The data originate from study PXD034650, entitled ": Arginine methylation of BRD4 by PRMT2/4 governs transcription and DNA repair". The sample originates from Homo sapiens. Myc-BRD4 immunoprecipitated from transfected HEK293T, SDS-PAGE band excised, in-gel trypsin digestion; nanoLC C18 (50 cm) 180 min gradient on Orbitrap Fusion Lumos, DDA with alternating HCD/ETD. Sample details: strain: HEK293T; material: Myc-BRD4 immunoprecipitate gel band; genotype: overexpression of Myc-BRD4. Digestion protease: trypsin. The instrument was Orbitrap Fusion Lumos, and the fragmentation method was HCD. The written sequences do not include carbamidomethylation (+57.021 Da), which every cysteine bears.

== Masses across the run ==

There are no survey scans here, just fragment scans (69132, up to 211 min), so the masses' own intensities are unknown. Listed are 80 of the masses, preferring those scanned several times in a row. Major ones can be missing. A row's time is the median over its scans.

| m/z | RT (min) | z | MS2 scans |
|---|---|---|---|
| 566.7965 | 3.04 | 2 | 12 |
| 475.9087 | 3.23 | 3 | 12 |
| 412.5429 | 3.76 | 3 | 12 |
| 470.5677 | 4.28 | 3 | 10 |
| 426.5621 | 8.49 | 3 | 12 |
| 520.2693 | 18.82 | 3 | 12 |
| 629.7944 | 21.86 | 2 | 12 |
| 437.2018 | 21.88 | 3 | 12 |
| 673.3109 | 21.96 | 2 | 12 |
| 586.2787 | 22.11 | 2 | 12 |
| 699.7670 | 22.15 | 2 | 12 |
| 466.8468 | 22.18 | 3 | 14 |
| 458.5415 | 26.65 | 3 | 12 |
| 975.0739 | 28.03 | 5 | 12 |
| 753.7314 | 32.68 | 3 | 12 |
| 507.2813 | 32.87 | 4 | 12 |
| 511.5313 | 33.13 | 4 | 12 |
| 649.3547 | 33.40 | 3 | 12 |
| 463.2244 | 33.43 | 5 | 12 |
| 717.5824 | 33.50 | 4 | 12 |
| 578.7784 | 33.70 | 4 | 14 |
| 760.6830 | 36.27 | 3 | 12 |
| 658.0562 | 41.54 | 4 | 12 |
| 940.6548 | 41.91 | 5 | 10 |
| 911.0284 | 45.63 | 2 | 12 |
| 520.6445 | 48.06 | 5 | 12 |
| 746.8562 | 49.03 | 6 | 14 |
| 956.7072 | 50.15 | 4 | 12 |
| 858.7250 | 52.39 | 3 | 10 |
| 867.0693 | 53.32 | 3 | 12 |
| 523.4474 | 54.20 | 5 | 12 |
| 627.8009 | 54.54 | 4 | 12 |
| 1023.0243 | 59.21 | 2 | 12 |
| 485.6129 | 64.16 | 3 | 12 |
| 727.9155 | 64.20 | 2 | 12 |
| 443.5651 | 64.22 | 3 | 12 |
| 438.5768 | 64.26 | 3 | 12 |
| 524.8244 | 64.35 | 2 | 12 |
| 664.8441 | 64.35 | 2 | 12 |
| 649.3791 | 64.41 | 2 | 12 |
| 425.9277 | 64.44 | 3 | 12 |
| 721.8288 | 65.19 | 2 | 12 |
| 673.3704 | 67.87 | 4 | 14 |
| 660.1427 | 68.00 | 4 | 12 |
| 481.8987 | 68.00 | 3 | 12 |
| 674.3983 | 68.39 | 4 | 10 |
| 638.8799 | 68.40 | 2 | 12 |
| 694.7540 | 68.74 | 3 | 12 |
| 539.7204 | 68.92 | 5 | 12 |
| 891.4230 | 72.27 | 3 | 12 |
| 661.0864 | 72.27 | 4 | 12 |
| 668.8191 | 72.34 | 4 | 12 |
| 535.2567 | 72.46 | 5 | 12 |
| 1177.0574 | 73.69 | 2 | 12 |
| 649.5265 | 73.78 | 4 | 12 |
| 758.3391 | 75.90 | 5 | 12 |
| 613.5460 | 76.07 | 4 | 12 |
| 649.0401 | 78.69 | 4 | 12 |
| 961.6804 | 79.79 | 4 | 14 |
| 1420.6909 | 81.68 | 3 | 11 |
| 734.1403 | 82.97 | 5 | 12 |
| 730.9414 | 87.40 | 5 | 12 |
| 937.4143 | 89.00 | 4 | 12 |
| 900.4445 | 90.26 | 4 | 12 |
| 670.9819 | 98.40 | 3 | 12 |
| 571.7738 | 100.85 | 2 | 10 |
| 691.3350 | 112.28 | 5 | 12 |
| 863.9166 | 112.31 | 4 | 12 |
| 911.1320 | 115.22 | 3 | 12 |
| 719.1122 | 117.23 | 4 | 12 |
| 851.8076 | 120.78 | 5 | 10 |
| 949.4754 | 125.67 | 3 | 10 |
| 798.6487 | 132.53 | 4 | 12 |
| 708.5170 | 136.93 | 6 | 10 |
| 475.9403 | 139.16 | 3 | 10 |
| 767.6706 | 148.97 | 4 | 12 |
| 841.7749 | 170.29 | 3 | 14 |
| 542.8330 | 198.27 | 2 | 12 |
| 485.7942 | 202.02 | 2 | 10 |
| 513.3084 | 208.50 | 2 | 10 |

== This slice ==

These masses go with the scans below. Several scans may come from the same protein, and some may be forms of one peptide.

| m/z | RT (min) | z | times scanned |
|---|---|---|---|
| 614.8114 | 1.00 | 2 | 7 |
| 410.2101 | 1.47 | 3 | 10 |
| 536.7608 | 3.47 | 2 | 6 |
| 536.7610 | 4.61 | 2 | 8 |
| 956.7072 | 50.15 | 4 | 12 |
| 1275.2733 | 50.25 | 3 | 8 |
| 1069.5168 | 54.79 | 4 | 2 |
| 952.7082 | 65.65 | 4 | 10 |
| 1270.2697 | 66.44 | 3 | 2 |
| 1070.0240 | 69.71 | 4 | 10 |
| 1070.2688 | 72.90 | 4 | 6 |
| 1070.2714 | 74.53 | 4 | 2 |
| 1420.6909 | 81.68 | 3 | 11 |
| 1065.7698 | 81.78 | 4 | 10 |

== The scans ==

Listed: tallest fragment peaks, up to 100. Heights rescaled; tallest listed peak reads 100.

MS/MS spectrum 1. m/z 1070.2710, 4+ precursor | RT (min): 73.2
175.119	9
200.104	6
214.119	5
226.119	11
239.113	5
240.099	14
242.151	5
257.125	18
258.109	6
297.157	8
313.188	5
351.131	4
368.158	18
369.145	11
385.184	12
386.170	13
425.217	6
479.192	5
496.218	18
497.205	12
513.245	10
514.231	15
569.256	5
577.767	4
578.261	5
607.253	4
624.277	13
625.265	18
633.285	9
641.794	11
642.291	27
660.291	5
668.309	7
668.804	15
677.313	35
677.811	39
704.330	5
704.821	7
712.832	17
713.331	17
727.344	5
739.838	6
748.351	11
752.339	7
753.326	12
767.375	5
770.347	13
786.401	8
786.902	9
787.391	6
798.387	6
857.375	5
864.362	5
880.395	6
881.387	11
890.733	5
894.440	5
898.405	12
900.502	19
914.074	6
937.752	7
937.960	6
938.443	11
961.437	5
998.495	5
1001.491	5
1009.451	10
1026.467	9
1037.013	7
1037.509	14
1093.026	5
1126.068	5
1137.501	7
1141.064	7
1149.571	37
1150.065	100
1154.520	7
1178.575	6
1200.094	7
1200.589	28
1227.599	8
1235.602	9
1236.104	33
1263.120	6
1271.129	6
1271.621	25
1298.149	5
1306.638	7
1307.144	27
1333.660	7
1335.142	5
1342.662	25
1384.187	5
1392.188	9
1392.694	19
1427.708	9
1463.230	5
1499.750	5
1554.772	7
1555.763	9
Peak labels:
175.119,y1
900.502,y7
786.902,y13++
894.440,y15++
937.960,y16++
1037.509,y18++
1150.065,y20++
1200.589,y21++
1236.104,y22++
1271.621,y23++
1307.144,y24++
1342.662,y25++
1392.188,y26++
1427.708,y27++
1463.230,y28++
258.109,b2
386.170,b3
514.231,b4
642.291,b5
770.347,b6
898.405,b7
1026.467,b8
1154.520,b9
998.495,y8-NH3
1554.772,y13-H2O
1555.763,y13-NH3
1093.026,y19-NH3++
1141.064,y20-H2O++
1227.599,y22-NH3++
1263.120,y23-NH3++
1298.149,y24-H2O++
1333.660,y25-H2O++
240.099,b2-H2O
368.158,b3-H2O
369.145,b3-NH3
496.218,b4-H2O
497.205,b4-NH3
624.277,b5-H2O
625.265,b5-NH3
752.339,b6-H2O
753.326,b6-NH3
880.395,b7-H2O
881.387,b7-NH3
1009.451,b8-NH3
1137.501,b9-NH3
200.104,QA internal
214.119,AAA internal
226.119,PQ internal
242.151,AAV internal
257.125,QQ internal
297.157,PQA internal
313.188,AAAV internal
385.184,QQQ internal
425.217,PQAQ internal
513.245,QQQQ internal
1392.694,y26++ 13C
Sequence: QEQQQQQQQQAAAVAAAATPQAQSSQPQ[Deamidated]SMLDQQRELAR [45%]; else QEQQQQQQQQAAAVAAAATPQAQSSQ[Deamidated]PQSMLDQQRELAR [40%]
From: Bromodomain-containing protein 4 (BRD4, O60885)

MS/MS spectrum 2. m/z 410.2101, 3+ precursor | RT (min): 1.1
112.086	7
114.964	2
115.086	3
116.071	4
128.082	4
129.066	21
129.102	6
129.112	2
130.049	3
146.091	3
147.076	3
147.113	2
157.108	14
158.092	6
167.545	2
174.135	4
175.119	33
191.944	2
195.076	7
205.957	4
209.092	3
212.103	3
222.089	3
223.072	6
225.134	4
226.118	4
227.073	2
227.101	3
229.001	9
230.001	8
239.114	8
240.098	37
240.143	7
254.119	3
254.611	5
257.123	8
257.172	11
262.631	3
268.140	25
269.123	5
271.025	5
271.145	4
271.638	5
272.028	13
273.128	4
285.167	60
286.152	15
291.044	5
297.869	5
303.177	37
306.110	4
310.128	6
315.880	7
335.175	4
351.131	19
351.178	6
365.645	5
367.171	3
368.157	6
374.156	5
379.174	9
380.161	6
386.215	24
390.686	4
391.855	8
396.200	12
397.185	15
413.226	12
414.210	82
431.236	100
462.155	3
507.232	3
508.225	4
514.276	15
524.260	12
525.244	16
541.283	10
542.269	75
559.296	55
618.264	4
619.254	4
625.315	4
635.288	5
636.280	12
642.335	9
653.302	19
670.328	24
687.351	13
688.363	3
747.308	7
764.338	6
Peak labels:
175.119,y1
303.177,y2
431.236,y3
559.296,y4
687.351,y5
285.167,b2
414.210,b3
542.269,b4
271.638,b4++
670.328,b5
157.108,y1-H2O
158.092,y1-NH3
286.152,y2-NH3
413.226,y3-H2O
541.283,y4-H2O
268.140,b2-NH3
396.200,b3-H2O
397.185,b3-NH3
524.260,b4-H2O
525.244,b4-NH3
262.631,b4-H2O++
653.302,b5-NH3
129.112,a1
257.172,a2
386.215,a3
514.276,a4
642.335,a5
257.123,QQ internal
112.086,immonium R-NH3
Sequence: RQEQQQQQR [99%]
From: Bromodomain-containing protein 4 (BRD4, O60885)

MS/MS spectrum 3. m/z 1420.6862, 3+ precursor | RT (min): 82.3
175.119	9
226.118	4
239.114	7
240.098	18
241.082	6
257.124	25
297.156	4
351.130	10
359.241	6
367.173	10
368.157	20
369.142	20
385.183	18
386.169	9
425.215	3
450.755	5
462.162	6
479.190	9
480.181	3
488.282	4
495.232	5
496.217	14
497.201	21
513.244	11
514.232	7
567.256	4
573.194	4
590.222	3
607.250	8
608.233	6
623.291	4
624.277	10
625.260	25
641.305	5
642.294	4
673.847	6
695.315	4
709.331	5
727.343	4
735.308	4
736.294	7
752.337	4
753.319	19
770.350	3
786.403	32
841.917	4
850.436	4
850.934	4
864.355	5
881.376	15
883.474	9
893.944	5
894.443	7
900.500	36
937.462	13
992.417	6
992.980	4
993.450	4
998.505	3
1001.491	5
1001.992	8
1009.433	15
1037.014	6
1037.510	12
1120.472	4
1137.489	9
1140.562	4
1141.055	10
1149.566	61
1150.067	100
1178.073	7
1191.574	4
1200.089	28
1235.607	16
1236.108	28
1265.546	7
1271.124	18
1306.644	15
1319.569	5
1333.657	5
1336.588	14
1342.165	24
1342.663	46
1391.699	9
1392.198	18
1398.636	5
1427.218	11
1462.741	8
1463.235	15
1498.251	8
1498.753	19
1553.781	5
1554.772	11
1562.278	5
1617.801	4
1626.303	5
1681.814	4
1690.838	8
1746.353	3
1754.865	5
Peak labels:
175.119,y1
359.241,y3
488.282,y4
900.500,y7
450.755,y7++
673.847,y11++
786.403,y13++
850.436,y14++
893.944,y15++
937.462,y16++
1001.491,y17++
1037.014,y18++
1149.566,y20++
1200.089,y21++
1235.607,y22++
1271.124,y23++
1306.644,y24++
1342.165,y25++
1391.699,y26++
1427.218,y27++
1462.741,y28++
1498.251,y29++
1562.278,y30++
1626.303,y31++
241.082,b2
369.142,b3
497.201,b4
625.260,b5
753.319,b6
881.376,b7
1009.433,b8
1137.489,b9
1265.546,b10
1336.588,b11
883.474,y7-NH3
998.505,y8-NH3
1553.781,y13-H2O
1554.772,y13-NH3
841.917,y14-NH3++
992.980,y17-NH3++
1140.562,y20-H2O++
1141.055,y20-NH3++
1191.574,y21-NH3++
1333.657,y25-NH3++
1617.801,y31-NH3++
351.130,b3-H2O
479.190,b4-H2O
607.250,b5-H2O
608.233,b5-NH3
735.308,b6-H2O
736.294,b6-NH3
864.355,b7-NH3
992.417,b8-NH3
1120.472,b9-NH3
1319.569,b11-NH3
226.118,PQ internal
257.124,QQ internal
297.156,PQA internal
368.157,EQQ-H2O internal
385.183,QQQ internal
386.169,EQQ internal
425.215,PQAQ internal
513.244,QQQQ internal
850.934,y14++ 13C
894.443,y15++ 13C
1001.992,y17++ 13C
1037.510,y18++ 13C
1150.067,y20++ 13C
1236.108,y22++ 13C
1342.663,y25++ 13C
1392.198,y26++ 13C
1463.235,y28++ 13C
1498.753,y29++ 13C
Sequence: [Gln->pyro-Glu]-QEQQQQQQQQAAAVAAAATPQAQSSQPQSMLDQQRELAR [99%]
From: Bromodomain-containing protein 4 (BRD4, O60885)

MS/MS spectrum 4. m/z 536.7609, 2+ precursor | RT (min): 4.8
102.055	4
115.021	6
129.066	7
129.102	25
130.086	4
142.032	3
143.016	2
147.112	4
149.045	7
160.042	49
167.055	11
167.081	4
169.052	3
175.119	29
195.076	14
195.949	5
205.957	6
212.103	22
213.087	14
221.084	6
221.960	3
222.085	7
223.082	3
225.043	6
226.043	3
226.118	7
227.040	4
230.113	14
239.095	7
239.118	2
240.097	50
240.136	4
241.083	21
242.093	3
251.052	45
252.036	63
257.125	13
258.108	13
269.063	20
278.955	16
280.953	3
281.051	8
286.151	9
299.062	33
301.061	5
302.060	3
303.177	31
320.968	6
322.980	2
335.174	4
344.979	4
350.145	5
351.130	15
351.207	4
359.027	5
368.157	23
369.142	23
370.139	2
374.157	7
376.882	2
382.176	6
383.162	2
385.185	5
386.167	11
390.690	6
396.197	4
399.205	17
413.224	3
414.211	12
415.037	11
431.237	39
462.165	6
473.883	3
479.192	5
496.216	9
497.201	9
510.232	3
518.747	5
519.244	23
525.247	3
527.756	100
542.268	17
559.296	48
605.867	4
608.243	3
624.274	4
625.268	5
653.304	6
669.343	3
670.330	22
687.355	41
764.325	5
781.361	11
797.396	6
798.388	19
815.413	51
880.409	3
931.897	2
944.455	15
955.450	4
Relative to scan 2, the neutral mass is about 156.10 Da lighter. Shared peaks include that scan's y1, y2, y3, y4 and y5. Shifted by that mass: that scan's b3 to 258.108 (b2 here), b4 to 386.167 (b3 here).
Peak labels:
175.119,y1
303.177,y2
431.237,y3
559.296,y4
687.355,y5
815.413,y6
944.455,y7
258.108,b2
386.167,b3
286.151,y2-NH3
413.224,y3-H2O
414.211,y3-NH3
542.268,y4-NH3
670.330,y5-NH3
798.388,y6-NH3
240.097,b2-H2O
241.083,b2-NH3
368.157,b3-H2O
369.142,b3-NH3
496.216,b4-H2O
497.201,b4-NH3
624.274,b5-H2O
230.113,a2
527.756,prec-H2O++
257.125,QQ internal
385.185,QQQ internal
102.055,immonium E
Sequence: QEQQQQQR [99%]
From: Bromodomain-containing protein 4 (BRD4, O60885)

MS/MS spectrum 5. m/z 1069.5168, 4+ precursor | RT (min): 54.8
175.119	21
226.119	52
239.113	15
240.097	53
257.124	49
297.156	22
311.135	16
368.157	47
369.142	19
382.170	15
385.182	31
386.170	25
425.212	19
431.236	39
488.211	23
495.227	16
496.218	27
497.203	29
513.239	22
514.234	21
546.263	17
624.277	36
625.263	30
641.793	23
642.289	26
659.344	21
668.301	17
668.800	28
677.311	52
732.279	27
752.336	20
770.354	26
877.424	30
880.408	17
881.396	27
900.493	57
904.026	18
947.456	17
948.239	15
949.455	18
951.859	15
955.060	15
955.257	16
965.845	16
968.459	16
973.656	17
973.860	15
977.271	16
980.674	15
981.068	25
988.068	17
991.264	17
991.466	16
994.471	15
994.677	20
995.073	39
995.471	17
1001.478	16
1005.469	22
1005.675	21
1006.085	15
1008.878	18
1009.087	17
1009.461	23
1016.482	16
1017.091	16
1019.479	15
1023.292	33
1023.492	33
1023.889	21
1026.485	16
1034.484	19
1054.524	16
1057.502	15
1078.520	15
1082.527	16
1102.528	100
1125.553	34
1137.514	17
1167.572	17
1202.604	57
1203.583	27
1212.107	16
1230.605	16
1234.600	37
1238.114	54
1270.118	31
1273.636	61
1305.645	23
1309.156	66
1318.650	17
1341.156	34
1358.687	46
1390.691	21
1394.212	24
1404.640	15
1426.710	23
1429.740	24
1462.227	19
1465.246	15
Peak labels:
175.119,y1
900.493,y7
1234.600,y22++
1270.118,y23++
1305.645,y24++
1341.156,y25++
1390.691,y26++
386.170,b3
514.234,b4
642.289,b5
770.354,b6
991.466,y17-H2O++
1202.604,y22-CH4SO++
1238.114,y23-CH4SO++
1273.636,y24-CH4SO++
1309.156,y25-CH4SO++
1358.687,y26-CH4SO++
240.097,b2-H2O
368.157,b3-H2O
369.142,b3-NH3
496.218,b4-H2O
497.203,b4-NH3
624.277,b5-H2O
625.263,b5-NH3
752.336,b6-H2O
880.408,b7-H2O
1137.514,b9-NH3
297.156,PQA internal
382.170,S[Dehydrated]SQP internal
385.182,QQQ internal
425.212,PQAQ internal
513.239,QQQQ internal
Sequence: QEQQQQQQQQAAAVAAAATPQAQS[Dehydrated]SQPQSM[Oxidation]LDQQRELAR [10%]; else QEQQQQQQQQAAAVAAAATPQAQSS[Dehydrated]QPQSM[Oxidation]LDQQRELAR [10%]; else QEQQQQQQQQAAAVAAAATPQAQSSQPQS[Dehydrated]M[Oxidation]LDQQRELAR [10%]; else QEQQQQQQQQAAAVAAAATPQAQSSQPQSM[Oxidation]LD[Dehydrated]QQRELAR [5%]
From: Bromodomain-containing protein 4 (BRD4, O60885), if the peptide is right

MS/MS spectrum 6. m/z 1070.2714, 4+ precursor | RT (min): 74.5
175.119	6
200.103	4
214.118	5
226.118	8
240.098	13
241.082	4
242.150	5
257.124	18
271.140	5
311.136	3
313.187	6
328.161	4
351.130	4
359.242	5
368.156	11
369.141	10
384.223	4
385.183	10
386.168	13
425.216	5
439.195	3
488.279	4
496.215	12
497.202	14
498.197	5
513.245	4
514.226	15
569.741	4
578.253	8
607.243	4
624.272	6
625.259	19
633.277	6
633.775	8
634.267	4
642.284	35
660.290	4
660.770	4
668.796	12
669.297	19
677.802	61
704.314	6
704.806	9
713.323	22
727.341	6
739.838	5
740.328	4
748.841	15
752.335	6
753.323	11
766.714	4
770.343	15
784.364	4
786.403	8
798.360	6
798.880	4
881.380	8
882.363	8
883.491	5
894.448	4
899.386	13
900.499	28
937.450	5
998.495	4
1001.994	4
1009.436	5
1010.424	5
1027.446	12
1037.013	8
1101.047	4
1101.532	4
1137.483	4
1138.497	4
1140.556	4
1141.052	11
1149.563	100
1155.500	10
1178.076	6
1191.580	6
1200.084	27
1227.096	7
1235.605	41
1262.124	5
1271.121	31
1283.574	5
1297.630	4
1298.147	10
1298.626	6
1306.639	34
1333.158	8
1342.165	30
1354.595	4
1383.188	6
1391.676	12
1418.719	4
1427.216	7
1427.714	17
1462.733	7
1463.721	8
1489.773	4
Against scan 3, the neutral mass is about 18.02 Da heavier. Shared peaks include that scan's y20++, y21++, y22++, y23++, y24++, y25++, y27++ and y28++. Moved by the same mass: scan 3's b7 to 899.386, b8 to 1027.446, b9 to 1155.500, b10 to 1283.574, b11 to 1354.595.
Peak labels:
175.119,y1
359.242,y3
488.279,y4
900.499,y7
786.403,y13++
937.450,y16++
1037.013,y18++
1101.047,y19++
1149.563,y20++
766.714,y20+++
1200.084,y21++
1235.605,y22++
1271.121,y23++
1306.639,y24++
1342.165,y25++
1427.216,y27++
1462.733,y28++
386.168,b3
514.226,b4
642.284,b5
770.343,b6
899.386,b7
1027.446,b8
1155.500,b9
1283.574,b10
1354.595,b11
998.495,y8-NH3
1140.556,y20-H2O++
1141.052,y20-NH3++
1191.580,y21-NH3++
1227.096,y22-NH3++
1262.124,y23-H2O++
1297.630,y24-H2O++
1298.147,y24-NH3++
1333.158,y25-H2O++
1383.188,y26-NH3++
1418.719,y27-NH3++
240.098,b2-H2O
241.082,b2-NH3
368.156,b3-H2O
369.141,b3-NH3
496.215,b4-H2O
497.202,b4-NH3
624.272,b5-H2O
625.259,b5-NH3
752.335,b6-H2O
753.323,b6-NH3
881.380,b7-H2O
882.363,b7-NH3
1009.436,b8-H2O
1010.424,b8-NH3
1137.483,b9-H2O
200.103,QA internal
214.118,AAA internal
226.118,PQ internal
242.150,AAV internal
257.124,QQ internal
271.140,QAA internal
313.187,AAAV internal
328.161,QQA internal
385.183,QQQ internal
425.216,PQAQ internal
513.245,QQQQ internal
1427.714,y27++ 13C
Sequence: QEQQQQQ[Deamidated]QQQAAAVAAAATPQAQSSQPQSMLDQQRELAR [95%]
From: Bromodomain-containing protein 4 (BRD4, O60885)

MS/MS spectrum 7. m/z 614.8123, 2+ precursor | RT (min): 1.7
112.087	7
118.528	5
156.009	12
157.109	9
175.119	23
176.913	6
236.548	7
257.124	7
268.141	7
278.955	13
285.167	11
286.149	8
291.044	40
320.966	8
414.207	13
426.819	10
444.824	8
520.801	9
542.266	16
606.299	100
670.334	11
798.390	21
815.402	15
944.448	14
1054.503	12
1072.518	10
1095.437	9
The same neutral mass as scan 2, at another charge. Shared peaks include scan 2's b2, b3, b4, b5 and y1.
Peak labels:
175.119,y1
815.402,y6
944.448,y7
1072.518,y8
285.167,b2
414.207,b3
542.266,b4
670.334,b5
798.390,b6
1054.503,b8
157.109,y1-H2O
286.149,y2-NH3
268.141,b2-NH3
606.299,prec-NH3++
257.124,QQ internal
112.087,immonium R-NH3
Sequence: RQEQQQQQR [99%]
From: Bromodomain-containing protein 4 (BRD4, O60885)

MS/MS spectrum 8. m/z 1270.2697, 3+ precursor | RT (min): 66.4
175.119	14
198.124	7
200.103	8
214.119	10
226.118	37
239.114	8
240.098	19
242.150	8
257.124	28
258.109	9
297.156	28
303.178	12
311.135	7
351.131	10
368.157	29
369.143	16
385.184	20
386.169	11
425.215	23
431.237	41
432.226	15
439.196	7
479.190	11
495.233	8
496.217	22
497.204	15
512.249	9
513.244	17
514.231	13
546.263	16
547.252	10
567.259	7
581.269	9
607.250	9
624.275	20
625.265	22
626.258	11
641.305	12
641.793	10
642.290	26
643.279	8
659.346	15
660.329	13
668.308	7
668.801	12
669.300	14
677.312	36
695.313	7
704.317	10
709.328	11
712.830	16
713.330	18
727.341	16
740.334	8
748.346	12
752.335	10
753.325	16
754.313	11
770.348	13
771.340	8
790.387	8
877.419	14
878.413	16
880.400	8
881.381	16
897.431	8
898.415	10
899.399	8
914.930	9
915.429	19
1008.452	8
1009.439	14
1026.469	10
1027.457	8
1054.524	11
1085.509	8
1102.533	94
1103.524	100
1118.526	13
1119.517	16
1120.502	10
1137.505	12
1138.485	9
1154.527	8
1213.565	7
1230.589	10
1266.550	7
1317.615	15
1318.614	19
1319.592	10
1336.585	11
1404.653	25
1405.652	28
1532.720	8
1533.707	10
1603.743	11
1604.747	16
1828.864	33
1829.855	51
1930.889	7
Relative to scan 6, the neutral mass is about 469.27 Da lighter. Shared peaks include scan 6's b3, b4, b5, b6 and y1. Moved by the same mass: that scan's y7 to 431.237 (y3 here).
Peak labels:
175.119,y1
303.178,y2
431.237,y3
546.263,y4
659.346,y5
790.387,y6
877.419,y7
1102.533,y9
1230.589,y10
1317.615,y11
1404.653,y12
1532.720,y13
1603.743,y14
1829.855,y16
915.429,y16++
1930.889,y17
258.109,b2
386.169,b3
514.231,b4
642.290,b5
770.348,b6
898.415,b7
1026.469,b8
1154.527,b9
1085.509,y9-NH3
1213.565,y10-NH3
240.098,b2-H2O
368.157,b3-H2O
369.143,b3-NH3
496.217,b4-H2O
497.204,b4-NH3
624.275,b5-H2O
625.265,b5-NH3
752.335,b6-H2O
753.325,b6-NH3
880.400,b7-H2O
881.381,b7-NH3
1008.452,b8-H2O
1009.439,b8-NH3
1137.505,b9-NH3
1336.585,b11-NH3
198.124,QP-CO internal
200.103,QA internal
214.119,AAA internal
226.118,QP internal
242.150,AAV internal
257.124,QQ internal
385.184,QQQ internal
513.244,QQQQ internal
1318.614,y11 13C
1405.652,y12 13C
1604.747,y14 13C
Sequence: QEQQQQQQQQAAAVAAAATPQ[Deamidated]AQSSQPQSMLDQQR [55%]; else QEQQQQQQQQAAAVAAAATPQAQ[Deamidated]SSQPQSMLDQQR [40%]
From: Bromodomain-containing protein 4 (BRD4, O60885)

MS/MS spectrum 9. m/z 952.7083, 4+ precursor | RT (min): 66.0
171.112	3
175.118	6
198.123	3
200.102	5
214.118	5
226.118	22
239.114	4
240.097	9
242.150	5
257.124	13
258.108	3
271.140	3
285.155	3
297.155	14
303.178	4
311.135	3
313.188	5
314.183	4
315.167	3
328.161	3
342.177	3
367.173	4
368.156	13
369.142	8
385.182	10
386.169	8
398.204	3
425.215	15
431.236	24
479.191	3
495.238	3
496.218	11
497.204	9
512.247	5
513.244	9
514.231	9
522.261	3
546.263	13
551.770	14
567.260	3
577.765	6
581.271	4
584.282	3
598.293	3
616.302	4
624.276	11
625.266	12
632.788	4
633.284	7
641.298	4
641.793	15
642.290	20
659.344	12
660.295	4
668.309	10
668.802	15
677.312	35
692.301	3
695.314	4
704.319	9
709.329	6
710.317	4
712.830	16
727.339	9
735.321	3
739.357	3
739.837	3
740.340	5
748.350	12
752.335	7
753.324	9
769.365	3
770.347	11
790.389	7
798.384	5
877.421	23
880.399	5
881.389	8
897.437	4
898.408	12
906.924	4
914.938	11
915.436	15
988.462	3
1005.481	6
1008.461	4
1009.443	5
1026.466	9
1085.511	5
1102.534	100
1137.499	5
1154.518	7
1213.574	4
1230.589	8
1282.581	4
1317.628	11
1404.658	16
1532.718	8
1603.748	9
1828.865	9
Against scan 6, this peptide measures about 470.25 Da lighter. Shared peaks include scan 6's b3, b4, b5, b6 and y1.
Peak labels:
175.118,y1
303.178,y2
431.236,y3
546.263,y4
659.344,y5
790.389,y6
877.421,y7
1005.481,y8
1102.534,y9
551.770,y9++
1230.589,y10
1317.628,y11
1404.658,y12
1532.718,y13
1603.748,y14
1828.865,y16
914.938,y16++
258.108,b2
386.169,b3
514.231,b4
642.290,b5
770.347,b6
898.408,b7
1026.466,b8
1154.518,b9
1282.581,b10
988.462,y8-NH3
1085.511,y9-NH3
1213.574,y10-NH3
240.097,b2-H2O
368.156,b3-H2O
369.142,b3-NH3
496.218,b4-H2O
497.204,b4-NH3
624.276,b5-H2O
625.266,b5-NH3
752.335,b6-H2O
753.324,b6-NH3
880.399,b7-H2O
881.389,b7-NH3
1008.461,b8-H2O
1009.443,b8-NH3
1137.499,b9-NH3
171.112,AV internal
198.123,PQ-CO internal
200.102,QA internal
214.118,AAA internal
226.118,PQ internal
242.150,AAV internal
257.124,QQ internal
271.140,QAA internal
285.155,AAAA internal
297.155,PQA internal
313.188,AAAV internal
315.167,AAAT internal
328.161,QQA internal
342.177,QAAA internal
385.182,QQQ internal
398.204,ATPQ internal
425.215,PQAQ internal
512.247,PQAQS internal
513.244,QQQQ internal
915.436,y16++ 13C
Sequence: QEQQQQQQQQAAAVAAAATPQAQSSQPQSMLDQQR [99%]
From: Bromodomain-containing protein 4 (BRD4, O60885)

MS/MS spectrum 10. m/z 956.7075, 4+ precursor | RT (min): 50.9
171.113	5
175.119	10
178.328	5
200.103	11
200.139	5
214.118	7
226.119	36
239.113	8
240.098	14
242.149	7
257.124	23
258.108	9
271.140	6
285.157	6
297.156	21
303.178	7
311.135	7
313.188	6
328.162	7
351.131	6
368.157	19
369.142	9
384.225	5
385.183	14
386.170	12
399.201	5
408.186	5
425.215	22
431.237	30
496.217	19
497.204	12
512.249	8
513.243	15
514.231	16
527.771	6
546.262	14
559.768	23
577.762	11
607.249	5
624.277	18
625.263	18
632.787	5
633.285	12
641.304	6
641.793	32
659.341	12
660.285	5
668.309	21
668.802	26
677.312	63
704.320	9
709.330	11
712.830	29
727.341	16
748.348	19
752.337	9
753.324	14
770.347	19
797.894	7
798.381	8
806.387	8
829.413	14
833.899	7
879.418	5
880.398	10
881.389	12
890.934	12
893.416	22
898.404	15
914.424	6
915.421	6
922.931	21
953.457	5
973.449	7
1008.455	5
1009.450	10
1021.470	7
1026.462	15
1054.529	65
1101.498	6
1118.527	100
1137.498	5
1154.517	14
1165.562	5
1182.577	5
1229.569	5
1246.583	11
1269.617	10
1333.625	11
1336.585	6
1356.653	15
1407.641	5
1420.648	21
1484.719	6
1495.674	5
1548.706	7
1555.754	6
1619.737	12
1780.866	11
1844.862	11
Compared with scan 9, the neutral mass is about 16.00 Da heavier. Shared peaks include that scan's b7, b8, b9, y1, y2, y3, y4 and y5. Moved by the same mass, divided by the ion's charge: that scan's y6 to 806.387, y7 to 893.416, y8 to 1021.470, y9 to 1118.527, y9++ to 559.768.
Peak labels:
175.119,y1
303.178,y2
431.237,y3
546.262,y4
659.341,y5
806.387,y6
893.416,y7
1021.470,y8
1118.527,y9
559.768,y9++
1246.583,y10
1333.625,y11
1420.648,y12
1548.706,y13
1619.737,y14
1844.862,y16
922.931,y16++
973.449,y17++
258.108,b2
386.170,b3
514.231,b4
770.347,b6
898.404,b7
1026.462,b8
1154.517,b9
1495.674,b13
829.413,y7-CH4SO
1054.529,y9-CH4SO
1101.498,y9-NH3
527.771,y9-CH4SO++
1229.569,y10-NH3
1269.617,y11-CH4SO
1356.653,y12-CH4SO
1555.754,y14-CH4SO
1780.866,y16-CH4SO
890.934,y16-CH4SO++
914.424,y16-NH3++
240.098,b2-H2O
368.157,b3-H2O
369.142,b3-NH3
496.217,b4-H2O
497.204,b4-NH3
624.277,b5-H2O
625.263,b5-NH3
752.337,b6-H2O
753.324,b6-NH3
880.398,b7-H2O
1008.455,b8-H2O
1137.498,b9-NH3
1336.585,b11-NH3
1407.641,b12-NH3
171.113,AV internal
200.103,QA internal
214.118,AAA internal
226.119,PQ internal
242.149,AAV internal
257.124,QQ internal
271.140,QAA internal
285.157,AAAA internal
297.156,PQA internal
313.188,AAAV internal
328.162,QQA internal
385.183,QQQ internal
399.201,QQAA internal
425.215,PQAQ internal
512.249,PQAQS internal
513.243,QQQQ internal
Sequence: QEQQQQQQQQAAAVAAAATPQAQSSQPQSM[Oxidation]LDQQR [99%]
From: Bromodomain-containing protein 4 (BRD4, O60885)

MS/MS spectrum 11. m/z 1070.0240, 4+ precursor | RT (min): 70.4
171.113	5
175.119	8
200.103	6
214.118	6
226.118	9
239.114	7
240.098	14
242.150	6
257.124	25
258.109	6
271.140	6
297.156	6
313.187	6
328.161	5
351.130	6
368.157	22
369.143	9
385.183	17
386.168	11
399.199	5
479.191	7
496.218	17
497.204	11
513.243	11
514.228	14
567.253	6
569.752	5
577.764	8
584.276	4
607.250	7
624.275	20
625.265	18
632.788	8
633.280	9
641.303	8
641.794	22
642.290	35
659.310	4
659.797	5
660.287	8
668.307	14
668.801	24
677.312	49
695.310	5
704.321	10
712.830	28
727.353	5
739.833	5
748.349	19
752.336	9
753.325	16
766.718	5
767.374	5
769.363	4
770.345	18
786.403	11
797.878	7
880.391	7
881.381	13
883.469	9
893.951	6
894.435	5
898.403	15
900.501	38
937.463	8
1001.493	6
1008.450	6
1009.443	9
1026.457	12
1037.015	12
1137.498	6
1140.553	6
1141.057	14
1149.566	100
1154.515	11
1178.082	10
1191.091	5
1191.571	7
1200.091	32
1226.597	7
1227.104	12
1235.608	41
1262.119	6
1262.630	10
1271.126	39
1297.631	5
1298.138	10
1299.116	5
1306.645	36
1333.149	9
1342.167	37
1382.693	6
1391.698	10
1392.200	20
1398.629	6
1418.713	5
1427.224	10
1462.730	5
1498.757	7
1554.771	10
Compared with scan 6, this peptide measures about 0.99 Da lighter. Shared peaks include that scan's y20+++, y21++, y22++, y23++, y24++, y25++, y27++ and y28++. Moved by the same mass: scan 6's b7 to 898.403, b8 to 1026.457, b9 to 1154.515.
Peak labels:
175.119,y1
900.501,y7
786.403,y13++
893.951,y15++
937.463,y16++
1001.493,y17++
1037.015,y18++
1149.566,y20++
766.718,y20+++
1200.091,y21++
1235.608,y22++
1271.126,y23++
1306.645,y24++
1342.167,y25++
1391.698,y26++
1427.224,y27++
1462.730,y28++
258.109,b2
386.168,b3
514.228,b4
642.290,b5
770.345,b6
898.403,b7
1026.457,b8
1154.515,b9
883.469,y7-NH3
1554.771,y13-NH3
1140.553,y20-H2O++
1141.057,y20-NH3++
1191.091,y21-H2O++
1191.571,y21-NH3++
1226.597,y22-H2O++
1227.104,y22-NH3++
1262.119,y23-H2O++
1297.631,y24-H2O++
1298.138,y24-NH3++
1333.149,y25-H2O++
1382.693,y26-H2O++
1418.713,y27-NH3++
240.098,b2-H2O
368.157,b3-H2O
369.143,b3-NH3
496.218,b4-H2O
497.204,b4-NH3
624.275,b5-H2O
625.265,b5-NH3
752.336,b6-H2O
753.325,b6-NH3
880.391,b7-H2O
881.381,b7-NH3
1008.450,b8-H2O
1009.443,b8-NH3
1137.498,b9-NH3
171.113,AV internal
200.103,QA internal
214.118,AAA internal
226.118,PQ internal
242.150,AAV internal
257.124,QQ internal
271.140,QAA internal
297.156,PQA internal
313.187,AAAV internal
328.161,QQA internal
385.183,QQQ internal
399.199,QQAA internal
513.243,QQQQ internal
1262.630,y23-H2O++ 13C
1392.200,y26++ 13C
Sequence: QEQQQQQQQQAAAVAAAATPQAQSSQPQSMLDQQRELAR [99%]
From: Bromodomain-containing protein 4 (BRD4, O60885)

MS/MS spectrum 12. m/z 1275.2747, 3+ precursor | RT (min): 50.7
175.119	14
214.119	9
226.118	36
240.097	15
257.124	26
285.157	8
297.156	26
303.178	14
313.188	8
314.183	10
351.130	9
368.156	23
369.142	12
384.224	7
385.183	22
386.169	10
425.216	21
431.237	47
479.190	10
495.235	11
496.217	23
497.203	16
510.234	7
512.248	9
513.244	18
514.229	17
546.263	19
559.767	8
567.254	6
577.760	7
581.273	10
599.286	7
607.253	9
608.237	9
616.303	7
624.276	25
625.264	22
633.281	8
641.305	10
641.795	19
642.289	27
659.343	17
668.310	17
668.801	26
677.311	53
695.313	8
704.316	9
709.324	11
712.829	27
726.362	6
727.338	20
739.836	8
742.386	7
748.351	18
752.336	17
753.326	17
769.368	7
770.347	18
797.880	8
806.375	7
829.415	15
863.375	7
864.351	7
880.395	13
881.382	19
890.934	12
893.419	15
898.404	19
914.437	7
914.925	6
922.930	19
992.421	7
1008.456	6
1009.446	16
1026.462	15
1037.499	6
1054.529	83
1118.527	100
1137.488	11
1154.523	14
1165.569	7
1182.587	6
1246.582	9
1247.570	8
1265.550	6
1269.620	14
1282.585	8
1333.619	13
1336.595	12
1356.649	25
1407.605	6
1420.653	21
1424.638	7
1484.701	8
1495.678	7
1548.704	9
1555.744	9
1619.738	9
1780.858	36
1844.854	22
The same neutral mass as scan 10, at another charge and at about the same time. Recurring here: scan 10's y9++, y10, y11, y12, y13, y14, y16 and y16++.
Peak labels:
175.119,y1
303.178,y2
431.237,y3
546.263,y4
659.343,y5
806.375,y6
893.419,y7
1118.527,y9
559.767,y9++
1246.582,y10
1333.619,y11
1420.653,y12
1548.704,y13
1619.738,y14
1844.854,y16
922.930,y16++
386.169,b3
514.229,b4
642.289,b5
770.347,b6
898.404,b7
1026.462,b8
1154.523,b9
1282.585,b10
1424.638,b12
1495.678,b13
742.386,y6-CH4SO
829.415,y7-CH4SO
1054.529,y9-CH4SO
1182.587,y10-CH4SO
1356.649,y12-CH4SO
1484.701,y13-CH4SO
1555.744,y14-CH4SO
1780.858,y16-CH4SO
890.934,y16-CH4SO++
240.097,b2-H2O
368.156,b3-H2O
369.142,b3-NH3
496.217,b4-H2O
497.203,b4-NH3
624.276,b5-H2O
625.264,b5-NH3
752.336,b6-H2O
753.326,b6-NH3
880.395,b7-H2O
881.382,b7-NH3
1008.456,b8-H2O
1009.446,b8-NH3
1137.488,b9-NH3
1265.550,b10-NH3
1336.595,b11-NH3
1407.605,b12-NH3
1269.620,prec-NH3+++
214.119,AAA internal
226.118,PQ internal
257.124,QQ internal
285.157,AAAA internal
297.156,PQA internal
313.188,AAAV internal
385.183,QQQ internal
425.216,PQAQ internal
512.248,PQAQS internal
513.244,QQQQ internal
Sequence: QEQQQQQQQQAAAVAAAATPQAQSSQPQSM[Oxidation]LDQQR [99%]
From: Bromodomain-containing protein 4 (BRD4, O60885)

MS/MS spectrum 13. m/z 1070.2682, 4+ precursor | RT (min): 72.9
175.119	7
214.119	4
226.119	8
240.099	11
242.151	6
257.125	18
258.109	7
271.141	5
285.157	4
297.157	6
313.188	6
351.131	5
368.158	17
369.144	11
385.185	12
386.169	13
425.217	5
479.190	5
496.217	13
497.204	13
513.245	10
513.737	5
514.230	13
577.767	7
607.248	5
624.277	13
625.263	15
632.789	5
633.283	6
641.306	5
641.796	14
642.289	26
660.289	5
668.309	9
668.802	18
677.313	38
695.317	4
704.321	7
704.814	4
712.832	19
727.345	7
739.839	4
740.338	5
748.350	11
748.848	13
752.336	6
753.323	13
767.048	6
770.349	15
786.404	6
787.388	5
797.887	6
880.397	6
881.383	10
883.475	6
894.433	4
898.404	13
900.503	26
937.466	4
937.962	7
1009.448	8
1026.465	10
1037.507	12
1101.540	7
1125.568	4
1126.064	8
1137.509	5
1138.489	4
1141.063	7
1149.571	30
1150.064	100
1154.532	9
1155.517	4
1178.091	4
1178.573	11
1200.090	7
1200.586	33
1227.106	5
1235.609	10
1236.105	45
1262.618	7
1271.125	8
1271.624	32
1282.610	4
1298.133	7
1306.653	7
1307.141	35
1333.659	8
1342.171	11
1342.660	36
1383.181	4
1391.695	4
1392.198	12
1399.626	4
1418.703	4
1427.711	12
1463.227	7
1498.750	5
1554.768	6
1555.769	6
The same precursor as scan 6, but 2 min earlier. A modification may sit on another residue here, which would move the fragments between the two sites. Shared peaks include scan 6's b3, b4, b5, b6, y1, y7 and y13++.
Peak labels:
175.119,y1
900.503,y7
786.404,y13++
894.433,y15++
937.962,y16++
1037.507,y18++
1101.540,y19++
1150.064,y20++
767.048,y20+++
1200.586,y21++
1236.105,y22++
1271.624,y23++
1307.141,y24++
1342.660,y25++
1392.198,y26++
1427.711,y27++
1463.227,y28++
1498.750,y29++
258.109,b2
386.169,b3
514.230,b4
642.289,b5
770.349,b6
898.404,b7
1026.465,b8
1154.532,b9
883.475,y7-NH3
1554.768,y13-NH3
1141.063,y20-H2O++
1227.106,y22-H2O++
1262.618,y23-H2O++
1298.133,y24-H2O++
1333.659,y25-H2O++
1383.181,y26-H2O++
1418.703,y27-H2O++
240.099,b2-H2O
368.158,b3-H2O
369.144,b3-NH3
496.217,b4-H2O
497.204,b4-NH3
624.277,b5-H2O
625.263,b5-NH3
752.336,b6-H2O
753.323,b6-NH3
880.397,b7-H2O
881.383,b7-NH3
1009.448,b8-NH3
1137.509,b9-NH3
214.119,AAA internal
226.119,PQ internal
242.151,AAV internal
257.125,QQ internal
271.141,QAA internal
285.157,AAAA internal
297.157,PQA internal
313.188,AAAV internal
385.185,QQQ internal
425.217,PQAQ internal
513.245,QQQQ internal
1555.769,y13-NH3 13C
Sequence: QEQQQQQQQQAAAVAAAATPQAQSSQ[Deamidated]PQSMLDQQRELAR [65%]; else QEQQQQQQQQAAAVAAAATPQAQ[Deamidated]SSQPQSMLDQQRELAR [25%]
From: Bromodomain-containing protein 4 (BRD4, O60885)

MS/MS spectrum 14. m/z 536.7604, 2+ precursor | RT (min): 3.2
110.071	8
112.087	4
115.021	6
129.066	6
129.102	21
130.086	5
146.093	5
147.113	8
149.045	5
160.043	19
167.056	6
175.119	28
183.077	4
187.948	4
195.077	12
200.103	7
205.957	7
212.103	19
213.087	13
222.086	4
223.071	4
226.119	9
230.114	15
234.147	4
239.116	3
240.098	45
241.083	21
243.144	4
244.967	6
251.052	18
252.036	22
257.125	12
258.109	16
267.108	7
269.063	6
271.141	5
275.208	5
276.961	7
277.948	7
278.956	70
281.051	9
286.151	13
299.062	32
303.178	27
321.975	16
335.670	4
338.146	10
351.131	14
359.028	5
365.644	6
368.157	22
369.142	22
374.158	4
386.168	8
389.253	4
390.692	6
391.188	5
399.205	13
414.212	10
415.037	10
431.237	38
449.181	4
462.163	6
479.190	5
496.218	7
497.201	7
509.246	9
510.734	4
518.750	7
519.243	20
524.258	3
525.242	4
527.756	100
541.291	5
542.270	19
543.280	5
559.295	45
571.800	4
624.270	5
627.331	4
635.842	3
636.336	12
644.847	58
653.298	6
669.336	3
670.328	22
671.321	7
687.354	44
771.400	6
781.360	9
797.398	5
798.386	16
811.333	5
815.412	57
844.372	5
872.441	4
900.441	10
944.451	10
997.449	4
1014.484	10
Same precursor as scan 4, but 2 min earlier. Recurring here: that scan's b3, y1, y2, y3, y4, y5, y6 and y7.
Peak labels:
175.119,y1
303.178,y2
431.237,y3
559.295,y4
687.354,y5
815.412,y6
944.451,y7
258.109,b2
386.168,b3
286.151,y2-NH3
414.212,y3-NH3
542.270,y4-NH3
670.328,y5-NH3
335.670,y5-NH3++
798.386,y6-NH3
240.098,b2-H2O
241.083,b2-NH3
368.157,b3-H2O
369.142,b3-NH3
496.218,b4-H2O
497.201,b4-NH3
624.270,b5-H2O
230.114,a2
527.756,prec-H2O++
257.125,QQ internal
112.087,immonium R-NH3
Sequence: QEQQQQQR [99%]
From: Bromodomain-containing protein 4 (BRD4, O60885)

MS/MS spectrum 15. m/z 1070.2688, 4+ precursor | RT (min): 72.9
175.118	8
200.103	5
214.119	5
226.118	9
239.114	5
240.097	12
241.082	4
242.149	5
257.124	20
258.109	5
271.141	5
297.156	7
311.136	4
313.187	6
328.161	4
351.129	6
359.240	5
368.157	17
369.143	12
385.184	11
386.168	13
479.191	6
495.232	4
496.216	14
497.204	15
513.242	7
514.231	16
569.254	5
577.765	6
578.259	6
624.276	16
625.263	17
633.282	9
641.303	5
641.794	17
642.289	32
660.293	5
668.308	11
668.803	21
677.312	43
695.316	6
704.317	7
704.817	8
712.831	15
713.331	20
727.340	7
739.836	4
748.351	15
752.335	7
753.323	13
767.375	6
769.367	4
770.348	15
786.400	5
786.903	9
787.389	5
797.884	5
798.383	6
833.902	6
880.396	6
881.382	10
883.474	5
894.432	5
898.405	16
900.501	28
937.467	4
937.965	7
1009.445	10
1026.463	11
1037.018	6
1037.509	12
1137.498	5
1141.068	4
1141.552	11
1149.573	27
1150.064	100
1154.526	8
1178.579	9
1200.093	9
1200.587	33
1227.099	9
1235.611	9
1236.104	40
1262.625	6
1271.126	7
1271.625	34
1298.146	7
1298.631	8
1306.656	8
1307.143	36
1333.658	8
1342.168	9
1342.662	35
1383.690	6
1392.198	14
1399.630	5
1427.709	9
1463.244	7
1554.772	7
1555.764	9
Peak labels:
175.118,y1
359.240,y3
900.501,y7
786.903,y13++
894.432,y15++
937.965,y16++
1037.509,y18++
1150.064,y20++
1200.587,y21++
1236.104,y22++
1271.625,y23++
1307.143,y24++
1342.662,y25++
1392.198,y26++
1427.709,y27++
1463.244,y28++
258.109,b2
386.168,b3
514.231,b4
642.289,b5
770.348,b6
898.405,b7
1026.463,b8
1154.526,b9
883.474,y7-NH3
1554.772,y13-H2O
1555.764,y13-NH3
1141.068,y20-H2O++
1141.552,y20-NH3++
1227.099,y22-H2O++
1262.625,y23-H2O++
1298.146,y24-H2O++
1298.631,y24-NH3++
1333.658,y25-H2O++
1383.690,y26-NH3++
240.097,b2-H2O
241.082,b2-NH3
368.157,b3-H2O
369.143,b3-NH3
496.216,b4-H2O
497.204,b4-NH3
624.276,b5-H2O
625.263,b5-NH3
752.335,b6-H2O
753.323,b6-NH3
880.396,b7-H2O
881.382,b7-NH3
1009.445,b8-NH3
1137.498,b9-NH3
200.103,QA internal
214.119,AAA internal
226.118,PQ internal
242.149,AAV internal
257.124,QQ internal
271.141,QAA internal
297.156,PQA internal
313.187,AAAV internal
328.161,QQA internal
385.184,QQQ internal
513.242,QQQQ internal
Sequence: QEQQQQQQQQAAAVAAAATPQAQSSQPQ[Deamidated]SMLDQQRELAR [30%]; else QEQQQQQQQQAAAVAAAATPQAQSSQ[Deamidated]PQSMLDQQRELAR [25%]; else QEQQQQQQQQAAAVAAAATPQ[Deamidated]AQSSQPQSMLDQQRELAR [15%]; else QEQQQQQQQQAAAVAAAATPQAQ[Deamidated]SSQPQSMLDQQRELAR [15%]
From: Bromodomain-containing protein 4 (BRD4, O60885)

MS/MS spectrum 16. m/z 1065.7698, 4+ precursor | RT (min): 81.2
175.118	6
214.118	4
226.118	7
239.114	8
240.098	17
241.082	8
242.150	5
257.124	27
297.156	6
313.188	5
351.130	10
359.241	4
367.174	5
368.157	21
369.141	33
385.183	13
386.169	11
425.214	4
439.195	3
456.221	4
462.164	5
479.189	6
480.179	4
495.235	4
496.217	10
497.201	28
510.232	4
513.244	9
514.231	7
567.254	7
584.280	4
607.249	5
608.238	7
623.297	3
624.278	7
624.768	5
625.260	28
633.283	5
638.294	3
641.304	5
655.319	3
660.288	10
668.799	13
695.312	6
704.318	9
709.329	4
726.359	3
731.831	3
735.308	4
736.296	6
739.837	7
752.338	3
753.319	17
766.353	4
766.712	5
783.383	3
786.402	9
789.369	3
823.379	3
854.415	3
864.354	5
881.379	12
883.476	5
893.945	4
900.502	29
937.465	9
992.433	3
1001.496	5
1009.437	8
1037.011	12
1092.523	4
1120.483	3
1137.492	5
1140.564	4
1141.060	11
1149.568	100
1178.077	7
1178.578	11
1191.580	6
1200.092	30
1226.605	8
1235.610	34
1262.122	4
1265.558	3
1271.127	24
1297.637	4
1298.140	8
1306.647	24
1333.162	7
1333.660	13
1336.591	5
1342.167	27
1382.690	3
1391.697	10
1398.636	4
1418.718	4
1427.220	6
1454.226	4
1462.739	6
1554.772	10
The same neutral mass as scan 3, at another charge. Shared peaks include scan 3's y21++, y22++, y23++, y24++, y25++, y26++, y27++ and y28++.
Peak labels:
175.118,y1
359.241,y3
900.502,y7
786.402,y13++
893.945,y15++
937.465,y16++
1001.496,y17++
1037.011,y18++
1149.568,y20++
766.712,y20+++
1200.092,y21++
1235.610,y22++
1271.127,y23++
1306.647,y24++
1342.167,y25++
1391.697,y26++
1427.220,y27++
1462.739,y28++
241.082,b2
369.141,b3
497.201,b4
625.260,b5
753.319,b6
881.379,b7
1009.437,b8
1137.492,b9
1265.558,b10
1336.591,b11
883.476,y7-NH3
1554.772,y13-NH3
1092.523,y19-NH3++
1140.564,y20-H2O++
1141.060,y20-NH3++
1191.580,y21-NH3++
1226.605,y22-H2O++
1262.122,y23-H2O++
1297.637,y24-H2O++
1298.140,y24-NH3++
1333.162,y25-H2O++
1333.660,y25-NH3++
1382.690,y26-H2O++
1418.718,y27-NH3++
1454.226,y28-NH3++
351.130,b3-H2O
479.189,b4-H2O
480.179,b4-NH3
607.249,b5-H2O
608.238,b5-NH3
735.308,b6-H2O
736.296,b6-NH3
864.354,b7-NH3
214.118,AAA internal
226.118,PQ internal
242.150,AAV internal
257.124,QQ internal
297.156,PQA internal
313.188,AAAV internal
368.157,EQQ-H2O internal
385.183,QQQ internal
386.169,EQQ internal
425.214,PQAQ internal
456.221,QQQA internal
513.244,QQQQ internal
Sequence: [Gln->pyro-Glu]-QEQQQQQQQQAAAVAAAATPQAQSSQPQSMLDQQRELAR [99%]
From: Bromodomain-containing protein 4 (BRD4, O60885)

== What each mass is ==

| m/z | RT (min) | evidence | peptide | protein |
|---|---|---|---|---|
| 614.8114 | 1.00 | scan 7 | RQEQQQQQR | BRD4 |
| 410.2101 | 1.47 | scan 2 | RQEQQQQQR | BRD4 |
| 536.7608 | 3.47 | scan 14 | QEQQQQQR | BRD4 |
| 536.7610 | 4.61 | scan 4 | QEQQQQQR | BRD4 |
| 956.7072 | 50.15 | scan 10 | QEQQQQQQQQAAAVAAAATPQAQSSQPQSM[Oxidation]LDQQR | BRD4 |
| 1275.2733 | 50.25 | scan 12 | QEQQQQQQQQAAAVAAAATPQAQSSQPQSM[Oxidation]LDQQR | BRD4 |
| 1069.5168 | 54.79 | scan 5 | QEQQQQQQQQAAAVAAAATPQAQS[Dehydrated]SQPQSM[Oxidation]LDQQRELAR (only a guess) | BRD4, if the peptide is right |
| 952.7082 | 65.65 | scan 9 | QEQQQQQQQQAAAVAAAATPQAQSSQPQSMLDQQR | BRD4 |
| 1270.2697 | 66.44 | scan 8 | QEQQQQQQQQAAAVAAAATPQ[Deamidated]AQSSQPQSMLDQQR (site uncertain) | BRD4 |
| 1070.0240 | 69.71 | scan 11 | QEQQQQQQQQAAAVAAAATPQAQSSQPQSMLDQQRELAR | BRD4 |
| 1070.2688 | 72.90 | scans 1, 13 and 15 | QEQQQQQQQQAAAVAAAATPQAQSSQ[Deamidated]PQSMLDQQRELAR (site uncertain) | BRD4 |
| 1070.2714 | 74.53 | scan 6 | QEQQQQQ[Deamidated]QQQAAAVAAAATPQAQSSQPQSMLDQQRELAR | BRD4 |
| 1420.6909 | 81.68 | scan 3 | [Gln->pyro-Glu]-QEQQQQQQQQAAAVAAAATPQAQSSQPQSMLDQQRELAR | BRD4 |
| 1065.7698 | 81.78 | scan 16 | [Gln->pyro-Glu]-QEQQQQQQQQAAAVAAAATPQAQSSQPQSMLDQQRELAR | BRD4 |

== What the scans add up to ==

- Scans 1, 2, 3, 4, 6, 7, 8, 9, 10, 11, 12, 13, 14, 15 and 16: 4 peptides of Bromodomain-containing protein 4 (BRD4, O60885). These scans cover residues 1282-1329 of its 1362 residues. Scan 5 may belong here too.